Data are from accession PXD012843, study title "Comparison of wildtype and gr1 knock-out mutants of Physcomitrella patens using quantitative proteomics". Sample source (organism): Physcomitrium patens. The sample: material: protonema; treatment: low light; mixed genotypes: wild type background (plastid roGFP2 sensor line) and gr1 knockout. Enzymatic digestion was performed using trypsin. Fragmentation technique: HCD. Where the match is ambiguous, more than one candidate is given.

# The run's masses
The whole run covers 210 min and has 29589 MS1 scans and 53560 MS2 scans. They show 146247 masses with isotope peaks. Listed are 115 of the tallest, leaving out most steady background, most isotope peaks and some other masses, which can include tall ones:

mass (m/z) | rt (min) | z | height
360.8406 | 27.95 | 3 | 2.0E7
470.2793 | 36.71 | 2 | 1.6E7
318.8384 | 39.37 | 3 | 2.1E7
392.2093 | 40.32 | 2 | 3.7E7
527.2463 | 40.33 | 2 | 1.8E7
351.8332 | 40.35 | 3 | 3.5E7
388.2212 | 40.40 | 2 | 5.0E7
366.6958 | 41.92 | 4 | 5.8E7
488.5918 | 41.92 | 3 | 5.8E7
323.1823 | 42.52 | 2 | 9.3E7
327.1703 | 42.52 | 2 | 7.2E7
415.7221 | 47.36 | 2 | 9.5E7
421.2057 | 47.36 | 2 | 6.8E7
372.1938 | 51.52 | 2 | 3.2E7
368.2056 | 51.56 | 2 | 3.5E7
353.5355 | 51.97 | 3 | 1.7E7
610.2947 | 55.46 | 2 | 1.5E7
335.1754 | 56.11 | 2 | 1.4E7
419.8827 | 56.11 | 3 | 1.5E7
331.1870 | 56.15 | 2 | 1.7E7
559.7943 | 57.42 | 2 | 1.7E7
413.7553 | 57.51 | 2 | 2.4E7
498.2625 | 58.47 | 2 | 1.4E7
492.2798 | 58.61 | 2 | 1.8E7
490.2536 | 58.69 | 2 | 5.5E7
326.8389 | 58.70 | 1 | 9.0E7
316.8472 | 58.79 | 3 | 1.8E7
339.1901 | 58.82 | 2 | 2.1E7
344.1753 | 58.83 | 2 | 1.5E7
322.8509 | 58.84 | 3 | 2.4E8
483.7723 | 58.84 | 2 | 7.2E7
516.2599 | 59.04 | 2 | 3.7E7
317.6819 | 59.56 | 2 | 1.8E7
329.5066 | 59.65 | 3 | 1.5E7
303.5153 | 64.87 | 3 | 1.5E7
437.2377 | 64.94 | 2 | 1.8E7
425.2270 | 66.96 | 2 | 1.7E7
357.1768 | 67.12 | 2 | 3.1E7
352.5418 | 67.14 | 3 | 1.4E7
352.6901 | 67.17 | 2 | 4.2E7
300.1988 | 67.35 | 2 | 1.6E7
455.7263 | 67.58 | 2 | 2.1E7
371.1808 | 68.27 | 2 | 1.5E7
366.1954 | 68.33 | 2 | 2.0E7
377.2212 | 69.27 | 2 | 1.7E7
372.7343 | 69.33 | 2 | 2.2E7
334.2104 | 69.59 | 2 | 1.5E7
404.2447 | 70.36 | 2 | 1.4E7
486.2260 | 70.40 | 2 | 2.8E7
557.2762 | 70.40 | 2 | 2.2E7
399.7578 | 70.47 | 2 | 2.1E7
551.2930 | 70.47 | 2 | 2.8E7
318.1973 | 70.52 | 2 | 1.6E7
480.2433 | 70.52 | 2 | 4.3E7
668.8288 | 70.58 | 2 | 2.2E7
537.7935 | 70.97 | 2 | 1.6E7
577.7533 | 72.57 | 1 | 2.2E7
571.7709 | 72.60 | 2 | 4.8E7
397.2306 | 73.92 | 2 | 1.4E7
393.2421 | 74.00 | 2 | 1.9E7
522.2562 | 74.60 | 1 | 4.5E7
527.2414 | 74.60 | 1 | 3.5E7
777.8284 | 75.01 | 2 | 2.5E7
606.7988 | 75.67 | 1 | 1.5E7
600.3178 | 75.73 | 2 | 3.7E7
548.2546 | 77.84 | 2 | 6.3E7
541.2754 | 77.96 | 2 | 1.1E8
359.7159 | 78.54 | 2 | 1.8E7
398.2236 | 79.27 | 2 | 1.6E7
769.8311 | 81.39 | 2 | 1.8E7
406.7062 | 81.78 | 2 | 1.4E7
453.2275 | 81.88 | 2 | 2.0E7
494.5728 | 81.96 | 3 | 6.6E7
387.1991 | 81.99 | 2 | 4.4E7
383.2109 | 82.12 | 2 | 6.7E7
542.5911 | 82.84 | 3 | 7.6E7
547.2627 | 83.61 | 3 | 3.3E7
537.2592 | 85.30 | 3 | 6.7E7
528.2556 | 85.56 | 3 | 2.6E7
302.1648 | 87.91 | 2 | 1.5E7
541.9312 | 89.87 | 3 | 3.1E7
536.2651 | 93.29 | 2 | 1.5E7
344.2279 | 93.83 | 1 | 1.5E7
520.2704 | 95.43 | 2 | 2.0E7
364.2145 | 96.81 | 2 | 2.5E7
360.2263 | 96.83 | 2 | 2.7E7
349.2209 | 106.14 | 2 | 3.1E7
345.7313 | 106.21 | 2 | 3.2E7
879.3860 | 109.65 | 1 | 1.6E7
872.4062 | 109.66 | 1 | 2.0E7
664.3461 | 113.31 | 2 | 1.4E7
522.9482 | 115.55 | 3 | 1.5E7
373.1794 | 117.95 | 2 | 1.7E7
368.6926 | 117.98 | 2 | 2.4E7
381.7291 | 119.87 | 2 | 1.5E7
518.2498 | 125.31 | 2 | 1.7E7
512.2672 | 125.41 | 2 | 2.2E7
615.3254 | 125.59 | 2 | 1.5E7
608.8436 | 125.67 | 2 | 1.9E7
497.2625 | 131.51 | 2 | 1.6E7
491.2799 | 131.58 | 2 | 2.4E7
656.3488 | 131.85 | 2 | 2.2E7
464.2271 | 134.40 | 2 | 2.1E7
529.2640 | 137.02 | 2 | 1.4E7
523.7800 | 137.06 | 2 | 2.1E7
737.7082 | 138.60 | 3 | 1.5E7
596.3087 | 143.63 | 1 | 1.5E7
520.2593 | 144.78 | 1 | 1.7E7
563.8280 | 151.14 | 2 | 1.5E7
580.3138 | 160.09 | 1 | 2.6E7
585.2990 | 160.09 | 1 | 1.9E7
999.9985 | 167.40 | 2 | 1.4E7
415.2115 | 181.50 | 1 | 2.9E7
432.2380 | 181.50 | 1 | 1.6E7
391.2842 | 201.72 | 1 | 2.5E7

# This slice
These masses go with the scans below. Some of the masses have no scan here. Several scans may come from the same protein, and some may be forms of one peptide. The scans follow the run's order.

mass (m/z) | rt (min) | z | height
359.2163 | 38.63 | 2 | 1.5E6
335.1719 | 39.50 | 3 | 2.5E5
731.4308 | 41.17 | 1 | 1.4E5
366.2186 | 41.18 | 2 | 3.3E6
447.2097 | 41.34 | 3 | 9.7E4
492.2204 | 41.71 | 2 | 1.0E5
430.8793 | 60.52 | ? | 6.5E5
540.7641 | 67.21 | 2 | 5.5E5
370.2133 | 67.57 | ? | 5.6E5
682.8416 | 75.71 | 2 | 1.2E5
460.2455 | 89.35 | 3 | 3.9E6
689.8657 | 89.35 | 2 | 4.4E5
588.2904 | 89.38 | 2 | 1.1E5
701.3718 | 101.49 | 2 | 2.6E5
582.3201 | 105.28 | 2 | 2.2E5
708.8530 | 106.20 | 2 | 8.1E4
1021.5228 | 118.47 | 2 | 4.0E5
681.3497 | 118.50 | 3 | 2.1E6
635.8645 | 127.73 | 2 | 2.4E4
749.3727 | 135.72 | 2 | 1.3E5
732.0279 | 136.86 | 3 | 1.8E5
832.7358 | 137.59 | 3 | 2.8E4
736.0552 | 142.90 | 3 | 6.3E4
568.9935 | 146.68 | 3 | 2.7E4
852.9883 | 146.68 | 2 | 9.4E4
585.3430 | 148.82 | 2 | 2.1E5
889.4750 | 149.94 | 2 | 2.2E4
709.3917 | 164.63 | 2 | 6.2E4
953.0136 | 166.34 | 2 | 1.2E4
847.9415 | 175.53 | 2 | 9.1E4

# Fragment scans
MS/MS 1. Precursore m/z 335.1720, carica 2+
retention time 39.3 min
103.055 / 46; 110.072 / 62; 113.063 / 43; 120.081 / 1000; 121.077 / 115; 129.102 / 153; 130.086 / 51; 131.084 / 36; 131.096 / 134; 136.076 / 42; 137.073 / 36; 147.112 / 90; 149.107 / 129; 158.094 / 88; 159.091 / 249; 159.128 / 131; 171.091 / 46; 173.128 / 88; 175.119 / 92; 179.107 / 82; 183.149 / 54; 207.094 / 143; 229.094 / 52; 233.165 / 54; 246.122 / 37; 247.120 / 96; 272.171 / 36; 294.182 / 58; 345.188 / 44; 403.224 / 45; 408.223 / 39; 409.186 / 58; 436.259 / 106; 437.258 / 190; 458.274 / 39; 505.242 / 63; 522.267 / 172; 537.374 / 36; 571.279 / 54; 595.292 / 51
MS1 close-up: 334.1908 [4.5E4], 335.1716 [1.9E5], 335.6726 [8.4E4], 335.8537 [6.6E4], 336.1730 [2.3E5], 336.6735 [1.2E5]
Assignment: unidentified

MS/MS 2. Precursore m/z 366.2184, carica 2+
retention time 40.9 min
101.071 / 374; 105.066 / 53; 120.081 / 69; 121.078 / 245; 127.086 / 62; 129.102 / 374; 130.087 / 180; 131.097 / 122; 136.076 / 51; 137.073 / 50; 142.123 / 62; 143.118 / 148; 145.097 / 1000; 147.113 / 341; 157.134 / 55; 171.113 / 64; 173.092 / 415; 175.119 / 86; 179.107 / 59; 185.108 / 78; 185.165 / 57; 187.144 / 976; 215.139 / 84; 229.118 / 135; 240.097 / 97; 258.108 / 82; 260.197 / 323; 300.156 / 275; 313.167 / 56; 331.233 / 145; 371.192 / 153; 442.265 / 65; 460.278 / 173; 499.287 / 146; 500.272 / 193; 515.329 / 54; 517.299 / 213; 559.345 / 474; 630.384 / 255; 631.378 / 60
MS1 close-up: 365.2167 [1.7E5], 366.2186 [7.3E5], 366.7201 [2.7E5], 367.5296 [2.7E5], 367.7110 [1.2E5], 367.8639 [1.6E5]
Assignment: TAVEAIK (confidence 98%)
Protein: Uncharacterized protein (LOC112280626, A0A2K1KT03)
Annotated peaks:
- y(1)-H2O, 129.102
- y(1)-NH3, 130.087
- int. AV-CO, 143.118
- a(2), 145.097
- y(1), 147.113
- int. AV, 171.113
- b(2), 173.092
- int. VE, 229.118
- y(2), 260.197
- int. AVE, 300.156
- y(3), 331.233
- int. AVEA, 371.192
- y(4)-H2O, 442.265
- y(4), 460.278
- y(5), 559.345
- y(6), 630.384

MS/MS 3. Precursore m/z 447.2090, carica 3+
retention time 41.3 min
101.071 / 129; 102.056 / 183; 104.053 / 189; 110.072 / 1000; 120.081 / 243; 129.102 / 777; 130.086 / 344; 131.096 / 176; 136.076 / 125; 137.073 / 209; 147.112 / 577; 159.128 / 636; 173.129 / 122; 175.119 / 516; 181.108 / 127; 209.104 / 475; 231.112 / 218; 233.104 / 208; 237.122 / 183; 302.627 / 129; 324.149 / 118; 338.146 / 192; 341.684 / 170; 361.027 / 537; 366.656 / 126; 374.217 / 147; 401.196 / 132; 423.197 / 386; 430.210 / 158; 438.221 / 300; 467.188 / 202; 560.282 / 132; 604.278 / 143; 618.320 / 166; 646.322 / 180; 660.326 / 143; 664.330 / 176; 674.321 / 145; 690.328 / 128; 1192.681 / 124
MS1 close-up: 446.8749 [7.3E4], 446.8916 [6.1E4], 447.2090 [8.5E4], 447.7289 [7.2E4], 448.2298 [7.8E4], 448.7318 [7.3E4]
Assignment: AHDVDHGMSLEK with an M+1 precursor (confidence 99%)
Protein: RCK N-terminal domain-containing protein (LOC112288568, A0A2K1JTR1)
Annotated peaks:
- Imm-E, 102.056
- Imm-M, 104.053
- Imm-H, 110.072
- y(1)-H2O, 129.102
- y(1)-NH3, 130.086
- y(1), 147.112
- a(2), 181.108
- b(2), 209.104
- b(6)++, 338.146
- b(7)++, 366.656
- y(7)++, 401.196
- b(4), 423.197
- int. HDVD, 467.188
- y(6)-H2O, 646.322
- y(6), 664.330

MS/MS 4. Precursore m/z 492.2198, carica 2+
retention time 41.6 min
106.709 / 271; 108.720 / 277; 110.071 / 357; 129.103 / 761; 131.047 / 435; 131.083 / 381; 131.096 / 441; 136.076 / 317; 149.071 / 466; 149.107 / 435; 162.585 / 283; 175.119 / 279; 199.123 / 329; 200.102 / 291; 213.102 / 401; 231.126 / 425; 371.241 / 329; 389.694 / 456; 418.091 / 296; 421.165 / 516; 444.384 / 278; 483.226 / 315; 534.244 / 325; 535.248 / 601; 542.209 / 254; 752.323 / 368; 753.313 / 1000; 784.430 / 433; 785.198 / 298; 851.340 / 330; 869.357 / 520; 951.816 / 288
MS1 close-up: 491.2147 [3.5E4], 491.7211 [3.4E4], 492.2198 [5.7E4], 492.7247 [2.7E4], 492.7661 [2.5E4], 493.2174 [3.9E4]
Assignment: no confident match

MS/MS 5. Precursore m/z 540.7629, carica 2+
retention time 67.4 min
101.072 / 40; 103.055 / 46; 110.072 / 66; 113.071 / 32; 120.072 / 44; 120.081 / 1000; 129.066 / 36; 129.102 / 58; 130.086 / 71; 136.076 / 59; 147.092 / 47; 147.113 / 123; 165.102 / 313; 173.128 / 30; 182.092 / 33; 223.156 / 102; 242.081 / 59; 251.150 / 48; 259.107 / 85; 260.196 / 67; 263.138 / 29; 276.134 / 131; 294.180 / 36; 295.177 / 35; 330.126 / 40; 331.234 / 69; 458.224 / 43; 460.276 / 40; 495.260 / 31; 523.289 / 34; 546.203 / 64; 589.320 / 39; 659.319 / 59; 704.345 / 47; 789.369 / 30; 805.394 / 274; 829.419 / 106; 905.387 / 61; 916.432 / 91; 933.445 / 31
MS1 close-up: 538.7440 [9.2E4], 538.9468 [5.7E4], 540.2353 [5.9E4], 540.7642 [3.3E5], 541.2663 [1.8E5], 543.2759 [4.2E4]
Assignment: FQTDEEAIK (confidence 99%)
Protein: Succinate-semialdehyde dehydrogenase (LOC112283934, A9TPC4)
Annotated peaks:
- Imm-Q, 101.072
- Imm-F, 120.081
- y(1)-H2O, 129.102
- y(1)-NH3, 130.086
- y(1), 147.113
- b(2)-NH3, 259.107
- y(2), 260.196
- b(2), 276.134
- y(3), 331.234
- y(8)-H2O++, 458.224
- y(4), 460.276
- y(5), 589.320
- y(6), 704.345
- y(7), 805.394
- y(8)-NH3, 916.432
- y(8), 933.445

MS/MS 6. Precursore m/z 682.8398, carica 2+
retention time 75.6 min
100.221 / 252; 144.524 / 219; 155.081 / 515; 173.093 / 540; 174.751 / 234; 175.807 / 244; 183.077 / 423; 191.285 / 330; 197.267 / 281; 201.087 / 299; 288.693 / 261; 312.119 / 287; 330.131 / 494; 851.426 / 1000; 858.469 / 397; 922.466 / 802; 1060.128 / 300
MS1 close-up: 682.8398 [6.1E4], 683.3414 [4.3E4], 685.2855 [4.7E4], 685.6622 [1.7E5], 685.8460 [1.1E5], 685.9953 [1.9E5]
Assignment: EAELAGQM(+15.99)IGTTK (confidence 90%)
Protein: Adenylosuccinate synthetase 1, chloroplastic (PURA1, A9SCV9) (or a close relative)
Annotated peaks:
- a(2), 173.093
- b(2)-H2O, 183.077
- b(2), 201.087
- b(3)-H2O, 312.119
- b(3), 330.131
- y(8), 851.426
- y(9)-CH4SO, 858.469
- y(9), 922.466

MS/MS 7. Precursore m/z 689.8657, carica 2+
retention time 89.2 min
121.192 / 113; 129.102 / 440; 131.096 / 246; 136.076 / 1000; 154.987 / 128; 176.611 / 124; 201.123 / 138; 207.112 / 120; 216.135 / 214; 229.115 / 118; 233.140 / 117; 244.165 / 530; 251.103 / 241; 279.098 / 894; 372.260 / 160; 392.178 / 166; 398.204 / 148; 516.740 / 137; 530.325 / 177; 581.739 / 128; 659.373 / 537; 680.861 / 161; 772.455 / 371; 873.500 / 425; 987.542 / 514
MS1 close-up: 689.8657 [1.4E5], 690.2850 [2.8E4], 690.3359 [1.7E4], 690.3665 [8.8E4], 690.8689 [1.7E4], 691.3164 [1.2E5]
Assignment: YDLNTIEASKPK (confidence 99%)
Protein: Uncharacterized protein (LOC112280626, A0A2K1KT03)
Annotated peaks:
- y(1)-H2O, 129.102
- Imm-Y, 136.076
- int. DL-CO, 201.123
- int. SK, 216.135
- int. DL, 229.115
- y(2), 244.165
- a(2), 251.103
- b(2), 279.098
- y(3), 372.260
- b(3), 392.178
- y(5), 530.325
- y(6), 659.373
- prec-H2O++, 680.861
- y(7), 772.455
- y(8), 873.500
- y(9), 987.542

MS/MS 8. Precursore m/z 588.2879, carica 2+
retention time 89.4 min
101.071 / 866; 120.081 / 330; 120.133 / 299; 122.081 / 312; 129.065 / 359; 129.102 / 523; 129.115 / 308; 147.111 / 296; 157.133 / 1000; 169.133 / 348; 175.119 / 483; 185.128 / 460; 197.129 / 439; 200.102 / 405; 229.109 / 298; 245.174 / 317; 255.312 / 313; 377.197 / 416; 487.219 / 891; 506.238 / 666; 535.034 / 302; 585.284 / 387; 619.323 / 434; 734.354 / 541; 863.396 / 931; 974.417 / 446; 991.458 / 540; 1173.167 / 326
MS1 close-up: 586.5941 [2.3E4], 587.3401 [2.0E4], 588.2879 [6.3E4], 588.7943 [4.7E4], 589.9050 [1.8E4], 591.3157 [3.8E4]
Assignment: LAQEDLEMAR (confidence 99%)
Protein: RCK N-terminal domain-containing protein (LOC112288568, A0A2K1JTR1)
Annotated peaks:
- Imm-Q, 101.071
- Imm-R, 129.115
- a(2), 157.133
- y(1), 175.119
- b(2), 185.128
- int. AQ, 200.102
- y(3), 377.197
- y(8)-H2O++, 487.219
- y(4), 506.238
- y(5), 619.323
- y(6), 734.354
- y(7), 863.396
- y(8)-NH3, 974.417
- y(8), 991.458

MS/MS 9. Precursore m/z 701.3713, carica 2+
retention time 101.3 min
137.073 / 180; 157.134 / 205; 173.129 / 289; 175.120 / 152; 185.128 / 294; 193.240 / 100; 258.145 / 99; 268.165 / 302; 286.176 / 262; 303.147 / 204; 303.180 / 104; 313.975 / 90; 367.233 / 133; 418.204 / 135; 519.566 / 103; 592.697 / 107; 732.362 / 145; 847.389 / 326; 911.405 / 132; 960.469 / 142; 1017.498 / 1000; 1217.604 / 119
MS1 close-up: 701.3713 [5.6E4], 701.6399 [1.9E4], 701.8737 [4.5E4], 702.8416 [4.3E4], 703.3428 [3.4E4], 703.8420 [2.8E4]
Assignment: LATVGLDNTVENR (confidence 99%)
Protein: Fructose-bisphosphate aldolase (LOC112277134, A0A2K1IEB9)
Annotated peaks:
- a(2), 157.134
- y(1), 175.120
- b(2), 185.128
- int. TVG, 258.145
- b(3)-H2O, 268.165
- b(3), 286.176
- b(4)-H2O, 367.233
- y(3), 418.204
- y(6), 732.362
- y(7), 847.389
- y(8), 960.469
- y(9), 1017.498
- y(11), 1217.604

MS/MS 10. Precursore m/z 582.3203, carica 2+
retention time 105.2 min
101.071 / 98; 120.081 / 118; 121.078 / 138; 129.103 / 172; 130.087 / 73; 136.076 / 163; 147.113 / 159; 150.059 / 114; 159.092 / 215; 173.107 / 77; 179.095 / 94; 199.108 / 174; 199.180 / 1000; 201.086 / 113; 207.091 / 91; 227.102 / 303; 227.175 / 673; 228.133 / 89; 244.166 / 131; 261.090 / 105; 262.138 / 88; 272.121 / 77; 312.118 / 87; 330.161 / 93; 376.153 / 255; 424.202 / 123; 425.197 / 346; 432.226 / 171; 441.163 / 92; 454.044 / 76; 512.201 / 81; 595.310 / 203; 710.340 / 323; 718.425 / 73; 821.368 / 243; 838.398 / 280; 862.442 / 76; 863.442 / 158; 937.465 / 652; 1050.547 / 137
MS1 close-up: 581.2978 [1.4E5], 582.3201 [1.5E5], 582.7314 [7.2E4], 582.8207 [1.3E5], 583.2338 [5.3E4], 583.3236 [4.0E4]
Assignment: ILVQDGIYDK (confidence 99%)
Protein: Succinate-semialdehyde dehydrogenase (LOC112283934, A9TPC4)
Annotated peaks:
- Imm-Q, 101.071
- y(1)-H2O, 129.103
- y(1)-NH3, 130.087
- Imm-Y, 136.076
- y(1), 147.113
- a(2), 199.180
- b(2), 227.175
- int. VQ, 228.133
- y(2), 262.138
- y(5), 595.310
- y(6), 710.340
- y(7)-NH3, 821.368
- y(7), 838.398
- y(8), 937.465
- y(9), 1050.547

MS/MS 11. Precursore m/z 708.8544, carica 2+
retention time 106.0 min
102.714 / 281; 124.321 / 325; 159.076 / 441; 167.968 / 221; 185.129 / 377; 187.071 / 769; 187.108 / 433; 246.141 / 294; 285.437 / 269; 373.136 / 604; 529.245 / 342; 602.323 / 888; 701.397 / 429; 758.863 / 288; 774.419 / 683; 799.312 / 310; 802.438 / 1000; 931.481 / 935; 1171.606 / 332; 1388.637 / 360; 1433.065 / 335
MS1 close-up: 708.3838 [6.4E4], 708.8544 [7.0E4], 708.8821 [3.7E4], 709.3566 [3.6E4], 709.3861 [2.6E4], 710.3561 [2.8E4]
Assignment: GEADIETVGLQER (confidence 99%)
Protein: RCK N-terminal domain-containing protein (LOC112288568, A0A2K1JTR1)
Annotated peaks:
- a(2), 159.076
- b(2), 187.071
- b(4), 373.136
- y(5), 602.323
- y(6), 701.397
- y(7), 802.438
- y(8), 931.481

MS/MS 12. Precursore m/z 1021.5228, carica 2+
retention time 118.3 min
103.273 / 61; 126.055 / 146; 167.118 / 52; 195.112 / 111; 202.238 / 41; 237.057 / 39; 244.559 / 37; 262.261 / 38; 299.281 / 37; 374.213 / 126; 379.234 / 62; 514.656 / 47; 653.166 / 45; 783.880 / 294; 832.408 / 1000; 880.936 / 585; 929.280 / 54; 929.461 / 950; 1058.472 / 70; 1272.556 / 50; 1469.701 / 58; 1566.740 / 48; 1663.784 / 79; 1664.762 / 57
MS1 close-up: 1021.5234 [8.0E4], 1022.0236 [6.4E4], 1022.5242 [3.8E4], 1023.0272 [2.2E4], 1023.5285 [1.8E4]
Assignment: LAPPPPPSGGLPGTENADQAR (confidence 90%)
Protein: Uncharacterized protein (LOC112280626, A0A2K1KT03)
Annotated peaks:
- b(2)-H2O, 167.118
- int. PP, 195.112
- y(3), 374.213
- b(4), 379.234
- y(16)++, 783.880
- y(17)++, 832.408
- y(18)++, 880.936
- y(19)++, 929.461
- y(10), 1058.472
- y(15), 1469.701
- y(16), 1566.740
- y(17), 1663.784

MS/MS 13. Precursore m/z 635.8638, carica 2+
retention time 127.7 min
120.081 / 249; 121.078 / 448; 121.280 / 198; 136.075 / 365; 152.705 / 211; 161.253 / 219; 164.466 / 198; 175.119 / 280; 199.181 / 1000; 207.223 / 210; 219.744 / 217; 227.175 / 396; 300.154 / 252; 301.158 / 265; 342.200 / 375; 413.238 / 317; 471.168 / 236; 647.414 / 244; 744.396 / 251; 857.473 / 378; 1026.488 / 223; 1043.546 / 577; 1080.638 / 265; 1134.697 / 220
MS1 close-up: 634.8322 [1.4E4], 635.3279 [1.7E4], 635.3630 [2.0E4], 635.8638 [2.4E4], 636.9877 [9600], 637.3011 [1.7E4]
Assignment: IIDALIEQAQR with an M+1 precursor (confidence 99%)
Protein: ornithine aminotransferase (LOC112291221, A9SVW8)
Annotated peaks:
- y(1), 175.119
- a(2), 199.181
- b(2), 227.175
- int. IDA, 300.154
- b(3), 342.200
- b(4), 413.238
- y(6), 744.396
- y(7), 857.473
- y(9), 1043.546

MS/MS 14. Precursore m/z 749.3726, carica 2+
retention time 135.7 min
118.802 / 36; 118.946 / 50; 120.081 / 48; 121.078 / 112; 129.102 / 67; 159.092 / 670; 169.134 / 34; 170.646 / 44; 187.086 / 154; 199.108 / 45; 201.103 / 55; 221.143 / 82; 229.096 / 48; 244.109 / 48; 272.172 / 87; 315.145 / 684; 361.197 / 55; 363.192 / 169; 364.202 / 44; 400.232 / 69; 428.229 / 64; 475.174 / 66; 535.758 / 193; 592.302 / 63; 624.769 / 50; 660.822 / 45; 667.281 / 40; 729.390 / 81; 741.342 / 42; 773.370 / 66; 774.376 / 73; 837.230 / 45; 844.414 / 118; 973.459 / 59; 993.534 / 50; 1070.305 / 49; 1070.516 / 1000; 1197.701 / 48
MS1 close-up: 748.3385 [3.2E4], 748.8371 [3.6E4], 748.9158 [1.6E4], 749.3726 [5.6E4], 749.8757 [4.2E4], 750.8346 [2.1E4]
Assignment: AGWLPEDESQLPR (confidence 99%)
Protein: arginine--tRNA ligase (LOC112288833, A0A2K1JSZ7)
Annotated peaks:
- Imm-W, 159.092
- int. GW, 244.109
- y(2), 272.172
- b(3), 315.145
- a(4), 400.232
- b(4), 428.229
- y(9)++, 535.758
- y(10)++, 592.302
- y(6), 729.390
- y(7), 844.414
- y(8), 973.459
- y(9), 1070.516

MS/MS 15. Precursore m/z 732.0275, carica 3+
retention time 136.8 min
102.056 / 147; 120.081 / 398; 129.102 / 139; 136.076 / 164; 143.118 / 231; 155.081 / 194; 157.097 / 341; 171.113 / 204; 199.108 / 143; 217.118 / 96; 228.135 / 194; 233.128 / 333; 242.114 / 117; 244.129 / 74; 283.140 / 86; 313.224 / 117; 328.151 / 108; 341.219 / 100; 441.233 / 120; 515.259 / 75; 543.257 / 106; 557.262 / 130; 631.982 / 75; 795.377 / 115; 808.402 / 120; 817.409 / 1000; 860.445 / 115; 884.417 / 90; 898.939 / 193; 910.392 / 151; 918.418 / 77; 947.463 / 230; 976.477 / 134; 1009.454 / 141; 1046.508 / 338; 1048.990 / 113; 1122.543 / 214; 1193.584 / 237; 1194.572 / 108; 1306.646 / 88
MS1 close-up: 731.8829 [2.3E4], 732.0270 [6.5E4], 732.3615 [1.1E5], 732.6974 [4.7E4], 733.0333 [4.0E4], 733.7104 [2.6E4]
Assignment: VGSGPYPTELFGEEGEELRK (confidence 90%)
Protein: Adenylosuccinate synthetase 1, chloroplastic (PURA1, A9SCV9)
Annotated peaks:
- Imm-E, 102.056
- Imm-F, 120.081
- a(2), 129.102
- Imm-Y, 136.076
- int. GP, 155.081
- b(2), 157.097
- int. PT, 199.108
- int. SGP, 242.114
- b(3), 244.129
- b(4)-H2O, 283.140
- int. PTE, 328.151
- int. PTEL, 441.233
- b(6)-H2O, 543.257
- y(14)-H2O++, 808.402
- y(14)++, 817.409
- y(7), 860.445
- y(15)++, 898.939
- y(16)++, 947.463
- y(9), 1046.508
- y(10), 1193.584
Further peaks fit a co-eluting peptide: AVGILVDDAAEAYR/2 at m/z 731.88, with b(2) 171.113, b(3) 228.135, b(4) 341.219, y(8) 910.392, y(9) 1009.454, y(10) 1122.543

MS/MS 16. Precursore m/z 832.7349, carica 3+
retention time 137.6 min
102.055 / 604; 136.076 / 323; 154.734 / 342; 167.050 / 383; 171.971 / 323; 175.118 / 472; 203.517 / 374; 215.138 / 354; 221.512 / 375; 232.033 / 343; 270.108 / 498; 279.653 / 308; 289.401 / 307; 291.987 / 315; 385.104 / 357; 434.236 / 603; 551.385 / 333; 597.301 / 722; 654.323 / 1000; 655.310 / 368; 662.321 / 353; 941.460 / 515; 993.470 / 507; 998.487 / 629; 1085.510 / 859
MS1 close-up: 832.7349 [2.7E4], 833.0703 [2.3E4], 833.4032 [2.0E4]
Assignment: SNHLSELTELSEASGSSLGYGTTR (confidence 90%)
Protein: RCK N-terminal domain-containing protein (LOC112288568, A0A2K1JTR1)
Annotated peaks:
- Imm-E, 102.055
- Imm-Y, 136.076
- y(1), 175.118
- int. LT, 215.138
- y(4), 434.236
- y(5), 597.301
- y(6), 654.323
- y(9), 941.460
- b(9)-H2O, 993.470
- y(10), 998.487
- y(11), 1085.510

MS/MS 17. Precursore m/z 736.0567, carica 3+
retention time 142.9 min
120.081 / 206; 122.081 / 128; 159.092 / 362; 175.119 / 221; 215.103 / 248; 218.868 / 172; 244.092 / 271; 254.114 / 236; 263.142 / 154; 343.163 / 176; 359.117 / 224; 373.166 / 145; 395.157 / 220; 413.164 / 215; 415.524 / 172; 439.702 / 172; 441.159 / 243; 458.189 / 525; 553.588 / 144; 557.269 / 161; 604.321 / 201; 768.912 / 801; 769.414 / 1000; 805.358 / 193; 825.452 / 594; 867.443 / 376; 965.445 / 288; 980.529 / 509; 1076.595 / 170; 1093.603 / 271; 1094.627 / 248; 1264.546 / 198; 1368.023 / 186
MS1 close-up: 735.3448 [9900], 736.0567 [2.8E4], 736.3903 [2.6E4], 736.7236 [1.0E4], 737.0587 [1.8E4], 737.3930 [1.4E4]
Assignment: VDNEVLPSSTAILENAHGLAR (confidence 90%)
Protein: Fructose-bisphosphate aldolase (LOC112277134, A0A2K1IEB9)
Annotated peaks:
- y(1), 175.119
- b(2), 215.103
- int. NE, 244.092
- int. NEV, 343.163
- int. DNE, 359.117
- b(4)-NH3, 441.159
- b(4), 458.189
- y(15)++, 768.912
- y(15)++ isotope, 769.414
- y(16)++, 825.452
- y(8), 867.443
- y(9), 980.529
- y(10)-NH3, 1076.595
- y(10), 1093.603

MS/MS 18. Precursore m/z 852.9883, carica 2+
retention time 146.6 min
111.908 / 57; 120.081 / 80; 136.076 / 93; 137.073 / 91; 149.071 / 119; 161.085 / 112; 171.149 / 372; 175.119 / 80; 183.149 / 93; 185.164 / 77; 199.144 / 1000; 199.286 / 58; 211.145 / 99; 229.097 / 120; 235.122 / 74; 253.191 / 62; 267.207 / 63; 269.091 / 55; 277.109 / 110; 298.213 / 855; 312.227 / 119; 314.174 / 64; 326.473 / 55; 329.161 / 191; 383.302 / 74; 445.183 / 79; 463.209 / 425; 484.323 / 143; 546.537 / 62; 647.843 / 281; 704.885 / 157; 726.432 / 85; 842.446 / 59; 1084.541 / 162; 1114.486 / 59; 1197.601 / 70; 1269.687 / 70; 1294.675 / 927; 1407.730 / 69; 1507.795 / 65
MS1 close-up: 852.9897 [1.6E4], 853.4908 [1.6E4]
Assignment: VVVLPLNEDNQPVLR (confidence 99%)
Protein: Eukaryotic translation initiation factor 3 subunit K (LOC112273867, A0A2K1IS09)
Annotated peaks:
- a(2), 171.149
- y(1), 175.119
- int. LP-CO, 183.149
- b(2), 199.144
- int. LP, 211.145
- b(3), 298.213
- int. VVL, 312.227
- y(4), 484.323
- y(11)++, 647.843
- y(6), 726.432
- y(9), 1084.541
- y(11), 1294.675

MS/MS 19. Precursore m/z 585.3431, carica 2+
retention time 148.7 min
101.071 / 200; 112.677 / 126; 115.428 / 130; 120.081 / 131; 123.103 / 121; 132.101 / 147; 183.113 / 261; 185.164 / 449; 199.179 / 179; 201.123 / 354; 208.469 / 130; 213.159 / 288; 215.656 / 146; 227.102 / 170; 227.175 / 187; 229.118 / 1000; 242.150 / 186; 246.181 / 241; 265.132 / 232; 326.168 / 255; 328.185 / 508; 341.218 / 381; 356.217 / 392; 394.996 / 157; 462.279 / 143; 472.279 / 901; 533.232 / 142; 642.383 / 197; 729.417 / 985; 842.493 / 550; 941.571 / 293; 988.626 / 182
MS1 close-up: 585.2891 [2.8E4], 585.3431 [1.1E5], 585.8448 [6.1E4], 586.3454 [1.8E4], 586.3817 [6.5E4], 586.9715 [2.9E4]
Assignment: LDVLSGLPEVK (confidence 99%)
Protein: Adenylosuccinate synthetase 1, chloroplastic (PURA1, A9SCV9) (or a close relative)
Annotated peaks:
- int. VL-CO, 185.164
- a(2), 201.123
- int. VL, 213.159
- int. PE, 227.102
- b(2), 229.118
- y(2), 246.181
- b(3), 328.185
- y(9)-H2O++, 462.279
- y(4), 472.279
- y(6), 642.383
- y(7), 729.417
- y(8), 842.493
- y(9), 941.571

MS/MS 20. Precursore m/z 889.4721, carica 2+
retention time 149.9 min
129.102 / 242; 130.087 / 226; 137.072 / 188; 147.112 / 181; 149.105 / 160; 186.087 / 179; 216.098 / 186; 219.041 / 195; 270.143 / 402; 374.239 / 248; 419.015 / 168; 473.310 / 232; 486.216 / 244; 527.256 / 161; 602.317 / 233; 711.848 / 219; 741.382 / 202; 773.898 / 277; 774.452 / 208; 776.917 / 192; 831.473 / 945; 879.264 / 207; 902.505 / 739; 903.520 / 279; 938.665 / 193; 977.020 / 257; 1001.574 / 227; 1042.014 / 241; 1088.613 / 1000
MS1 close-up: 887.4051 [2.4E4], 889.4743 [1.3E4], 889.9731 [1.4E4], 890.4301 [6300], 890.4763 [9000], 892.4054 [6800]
Assignment: SSLTDSVSVAGPGFVNIK (confidence 90%)
Protein: arginine--tRNA ligase (LOC112288833, A0A2K1JSZ7)
Annotated peaks:
- y(1)-H2O, 129.102
- y(1)-NH3, 130.087
- y(1), 147.112
- b(3)-H2O, 270.143
- y(3), 374.239
- y(4), 473.310
- b(5)-H2O, 486.216
- y(7), 774.452
- y(8), 831.473
- y(9), 902.505
- y(10), 1001.574
- y(11), 1088.613

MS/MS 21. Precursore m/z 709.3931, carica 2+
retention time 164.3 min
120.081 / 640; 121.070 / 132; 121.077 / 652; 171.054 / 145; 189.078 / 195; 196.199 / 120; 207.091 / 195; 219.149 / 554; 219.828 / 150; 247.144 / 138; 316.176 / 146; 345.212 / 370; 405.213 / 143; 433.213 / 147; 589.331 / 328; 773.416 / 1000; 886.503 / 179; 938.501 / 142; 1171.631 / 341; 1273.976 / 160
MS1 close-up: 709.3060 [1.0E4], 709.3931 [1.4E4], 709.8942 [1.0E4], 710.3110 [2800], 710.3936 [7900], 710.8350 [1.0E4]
Assignment: VFGDIIPSPFPTK (confidence 90%)
Protein: Succinate-semialdehyde dehydrogenase (LOC112283934, A9TPC4)
Annotated peaks:
- Imm-F, 120.081
- a(2), 219.149
- b(2), 247.144
- y(3), 345.212
- y(5), 589.331
- y(7), 773.416
- y(8), 886.503
- y(11), 1171.631

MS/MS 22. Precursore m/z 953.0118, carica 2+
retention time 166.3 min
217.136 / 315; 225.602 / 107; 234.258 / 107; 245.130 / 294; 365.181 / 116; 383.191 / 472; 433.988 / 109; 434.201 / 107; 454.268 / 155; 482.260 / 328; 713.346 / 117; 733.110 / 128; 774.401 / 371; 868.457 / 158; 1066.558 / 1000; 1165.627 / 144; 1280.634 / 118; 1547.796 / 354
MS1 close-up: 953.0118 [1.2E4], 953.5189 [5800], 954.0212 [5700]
Assignment: MILPGLDVPTPAPEEVAR (confidence 90%)
Protein: Fructose-bisphosphate aldolase (LOC112277134, A0A2K1IEB9)
Annotated peaks:
- a(2), 217.136
- b(2), 245.130
- int. PGLD, 383.191
- int. PGLDV, 482.260
- y(15)++, 774.401
- y(8), 868.457
- y(10), 1066.558
- y(11), 1165.627
- y(12), 1280.634
- y(15), 1547.796

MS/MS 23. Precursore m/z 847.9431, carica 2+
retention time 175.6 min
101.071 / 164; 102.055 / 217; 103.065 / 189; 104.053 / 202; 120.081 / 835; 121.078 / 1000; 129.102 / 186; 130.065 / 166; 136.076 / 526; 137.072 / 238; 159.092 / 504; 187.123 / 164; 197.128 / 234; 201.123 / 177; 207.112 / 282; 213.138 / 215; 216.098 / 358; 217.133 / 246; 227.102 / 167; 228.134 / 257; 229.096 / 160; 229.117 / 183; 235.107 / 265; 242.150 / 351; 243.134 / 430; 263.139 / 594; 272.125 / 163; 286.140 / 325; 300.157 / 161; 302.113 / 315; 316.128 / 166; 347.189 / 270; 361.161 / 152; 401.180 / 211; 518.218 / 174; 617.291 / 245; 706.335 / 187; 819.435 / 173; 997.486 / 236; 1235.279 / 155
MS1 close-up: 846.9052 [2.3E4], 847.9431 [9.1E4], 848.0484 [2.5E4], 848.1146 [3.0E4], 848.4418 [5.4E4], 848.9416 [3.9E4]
Assignment: AYAETVALLGEVMSQL (confidence 90%)
Protein: Uncharacterized protein (LOC112280626, A0A2K1KT03)
Annotated peaks:
- Imm-Q, 101.071
- Imm-E, 102.055
- Imm-M, 104.053
- Imm-Y, 136.076
- a(2), 207.112
- b(2), 235.107
- y(2)-H2O, 242.150
- y(2)-NH3, 243.134
- int. GEV, 286.140
- int. LGE, 300.157
- y(3), 347.189
- b(5)-H2O, 518.218
- b(6)-H2O, 617.291
- b(7), 706.335
- b(8), 819.435

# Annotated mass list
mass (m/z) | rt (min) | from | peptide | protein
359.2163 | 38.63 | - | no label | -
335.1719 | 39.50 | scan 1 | no label | -
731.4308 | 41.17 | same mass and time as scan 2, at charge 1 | TAVEAIK | Uncharacterized protein (A0A2K1KT03)
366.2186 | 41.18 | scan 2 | TAVEAIK | Uncharacterized protein (A0A2K1KT03)
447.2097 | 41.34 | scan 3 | AHDVDHGMSLEK with an M+1 precursor | RCK N-terminal domain-containing protein (A0A2K1JTR1)
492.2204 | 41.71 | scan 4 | no label | -
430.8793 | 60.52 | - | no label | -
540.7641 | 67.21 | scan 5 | FQTDEEAIK | Succinate-semialdehyde dehydrogenase (A9TPC4)
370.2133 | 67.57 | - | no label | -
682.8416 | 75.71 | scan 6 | EAELAGQM(+15.99)IGTTK | PURA1 (or a close relative)
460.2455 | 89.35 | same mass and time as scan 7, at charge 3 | YDLNTIEASKPK | Uncharacterized protein (A0A2K1KT03)
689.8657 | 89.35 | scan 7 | YDLNTIEASKPK | Uncharacterized protein (A0A2K1KT03)
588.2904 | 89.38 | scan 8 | LAQEDLEMAR | RCK N-terminal domain-containing protein (A0A2K1JTR1)
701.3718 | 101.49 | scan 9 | LATVGLDNTVENR | Fructose-bisphosphate aldolase (A0A2K1IEB9)
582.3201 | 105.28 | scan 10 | ILVQDGIYDK | Succinate-semialdehyde dehydrogenase (A9TPC4)
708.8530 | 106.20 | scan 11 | GEADIETVGLQER | RCK N-terminal domain-containing protein (A0A2K1JTR1)
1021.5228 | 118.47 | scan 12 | LAPPPPPSGGLPGTENADQAR | Uncharacterized protein (A0A2K1KT03)
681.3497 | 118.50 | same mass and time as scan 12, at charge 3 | LAPPPPPSGGLPGTENADQAR | Uncharacterized protein (A0A2K1KT03)
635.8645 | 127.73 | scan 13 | IIDALIEQAQR with an M+1 precursor | ornithine aminotransferase (A9SVW8)
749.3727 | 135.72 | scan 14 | AGWLPEDESQLPR | arginine--tRNA ligase (A0A2K1JSZ7)
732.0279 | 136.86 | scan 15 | VGSGPYPTELFGEEGEELRK | PURA1
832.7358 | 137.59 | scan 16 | SNHLSELTELSEASGSSLGYGTTR | RCK N-terminal domain-containing protein (A0A2K1JTR1)
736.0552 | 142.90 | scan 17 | VDNEVLPSSTAILENAHGLAR | Fructose-bisphosphate aldolase (A0A2K1IEB9)
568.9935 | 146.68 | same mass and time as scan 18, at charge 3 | VVVLPLNEDNQPVLR | Eukaryotic translation initiation factor 3 subunit K (A0A2K1IS09)
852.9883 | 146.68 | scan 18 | VVVLPLNEDNQPVLR | Eukaryotic translation initiation factor 3 subunit K (A0A2K1IS09)
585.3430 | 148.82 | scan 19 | LDVLSGLPEVK | PURA1 (or a close relative)
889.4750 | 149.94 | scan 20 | SSLTDSVSVAGPGFVNIK | arginine--tRNA ligase (A0A2K1JSZ7)
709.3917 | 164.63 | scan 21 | VFGDIIPSPFPTK | Succinate-semialdehyde dehydrogenase (A9TPC4)
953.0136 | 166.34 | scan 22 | MILPGLDVPTPAPEEVAR | Fructose-bisphosphate aldolase (A0A2K1IEB9)
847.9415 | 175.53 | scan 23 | AYAETVALLGEVMSQL | Uncharacterized protein (A0A2K1KT03)

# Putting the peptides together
- Scans 2, 7, 12 and 23: 4 peptides of Uncharacterized protein (LOC112280626, A0A2K1KT03). These scans cover residues 82-102, 128-134, 161-172 and 207-222 of its 222 residues.
- Scans 3, 8, 11 and 16: 4 peptides of RCK N-terminal domain-containing protein (LOC112288568, A0A2K1JTR1). These scans cover residues 156-165, 278-290, 1120-1131 and 1172-1195 of its 1226 residues.
- Scans 5, 10 and 21: 3 peptides of Succinate-semialdehyde dehydrogenase (LOC112283934, A9TPC4). These scans cover residues 135-147, 304-313 and 406-414 of its 498 residues.
- Scans 6, 15 and 19: 3 peptides of Adenylosuccinate synthetase 1, chloroplastic (PURA1, A9SCV9). These scans cover residues 207-219, 361-380 and 420-430 of its 514 residues. 2 of the peptides could also come from a close relative.
- Scans 9, 17 and 22: 3 peptides of Fructose-bisphosphate aldolase (LOC112277134, A0A2K1IEB9). These scans cover residues 90-102, 199-219 and 280-297 of its 411 residues.
- Scans 14 and 20: 2 peptides of arginine--tRNA ligase (LOC112288833, A0A2K1JSZ7). These scans cover residues 186-203 and 466-478 of its 692 residues.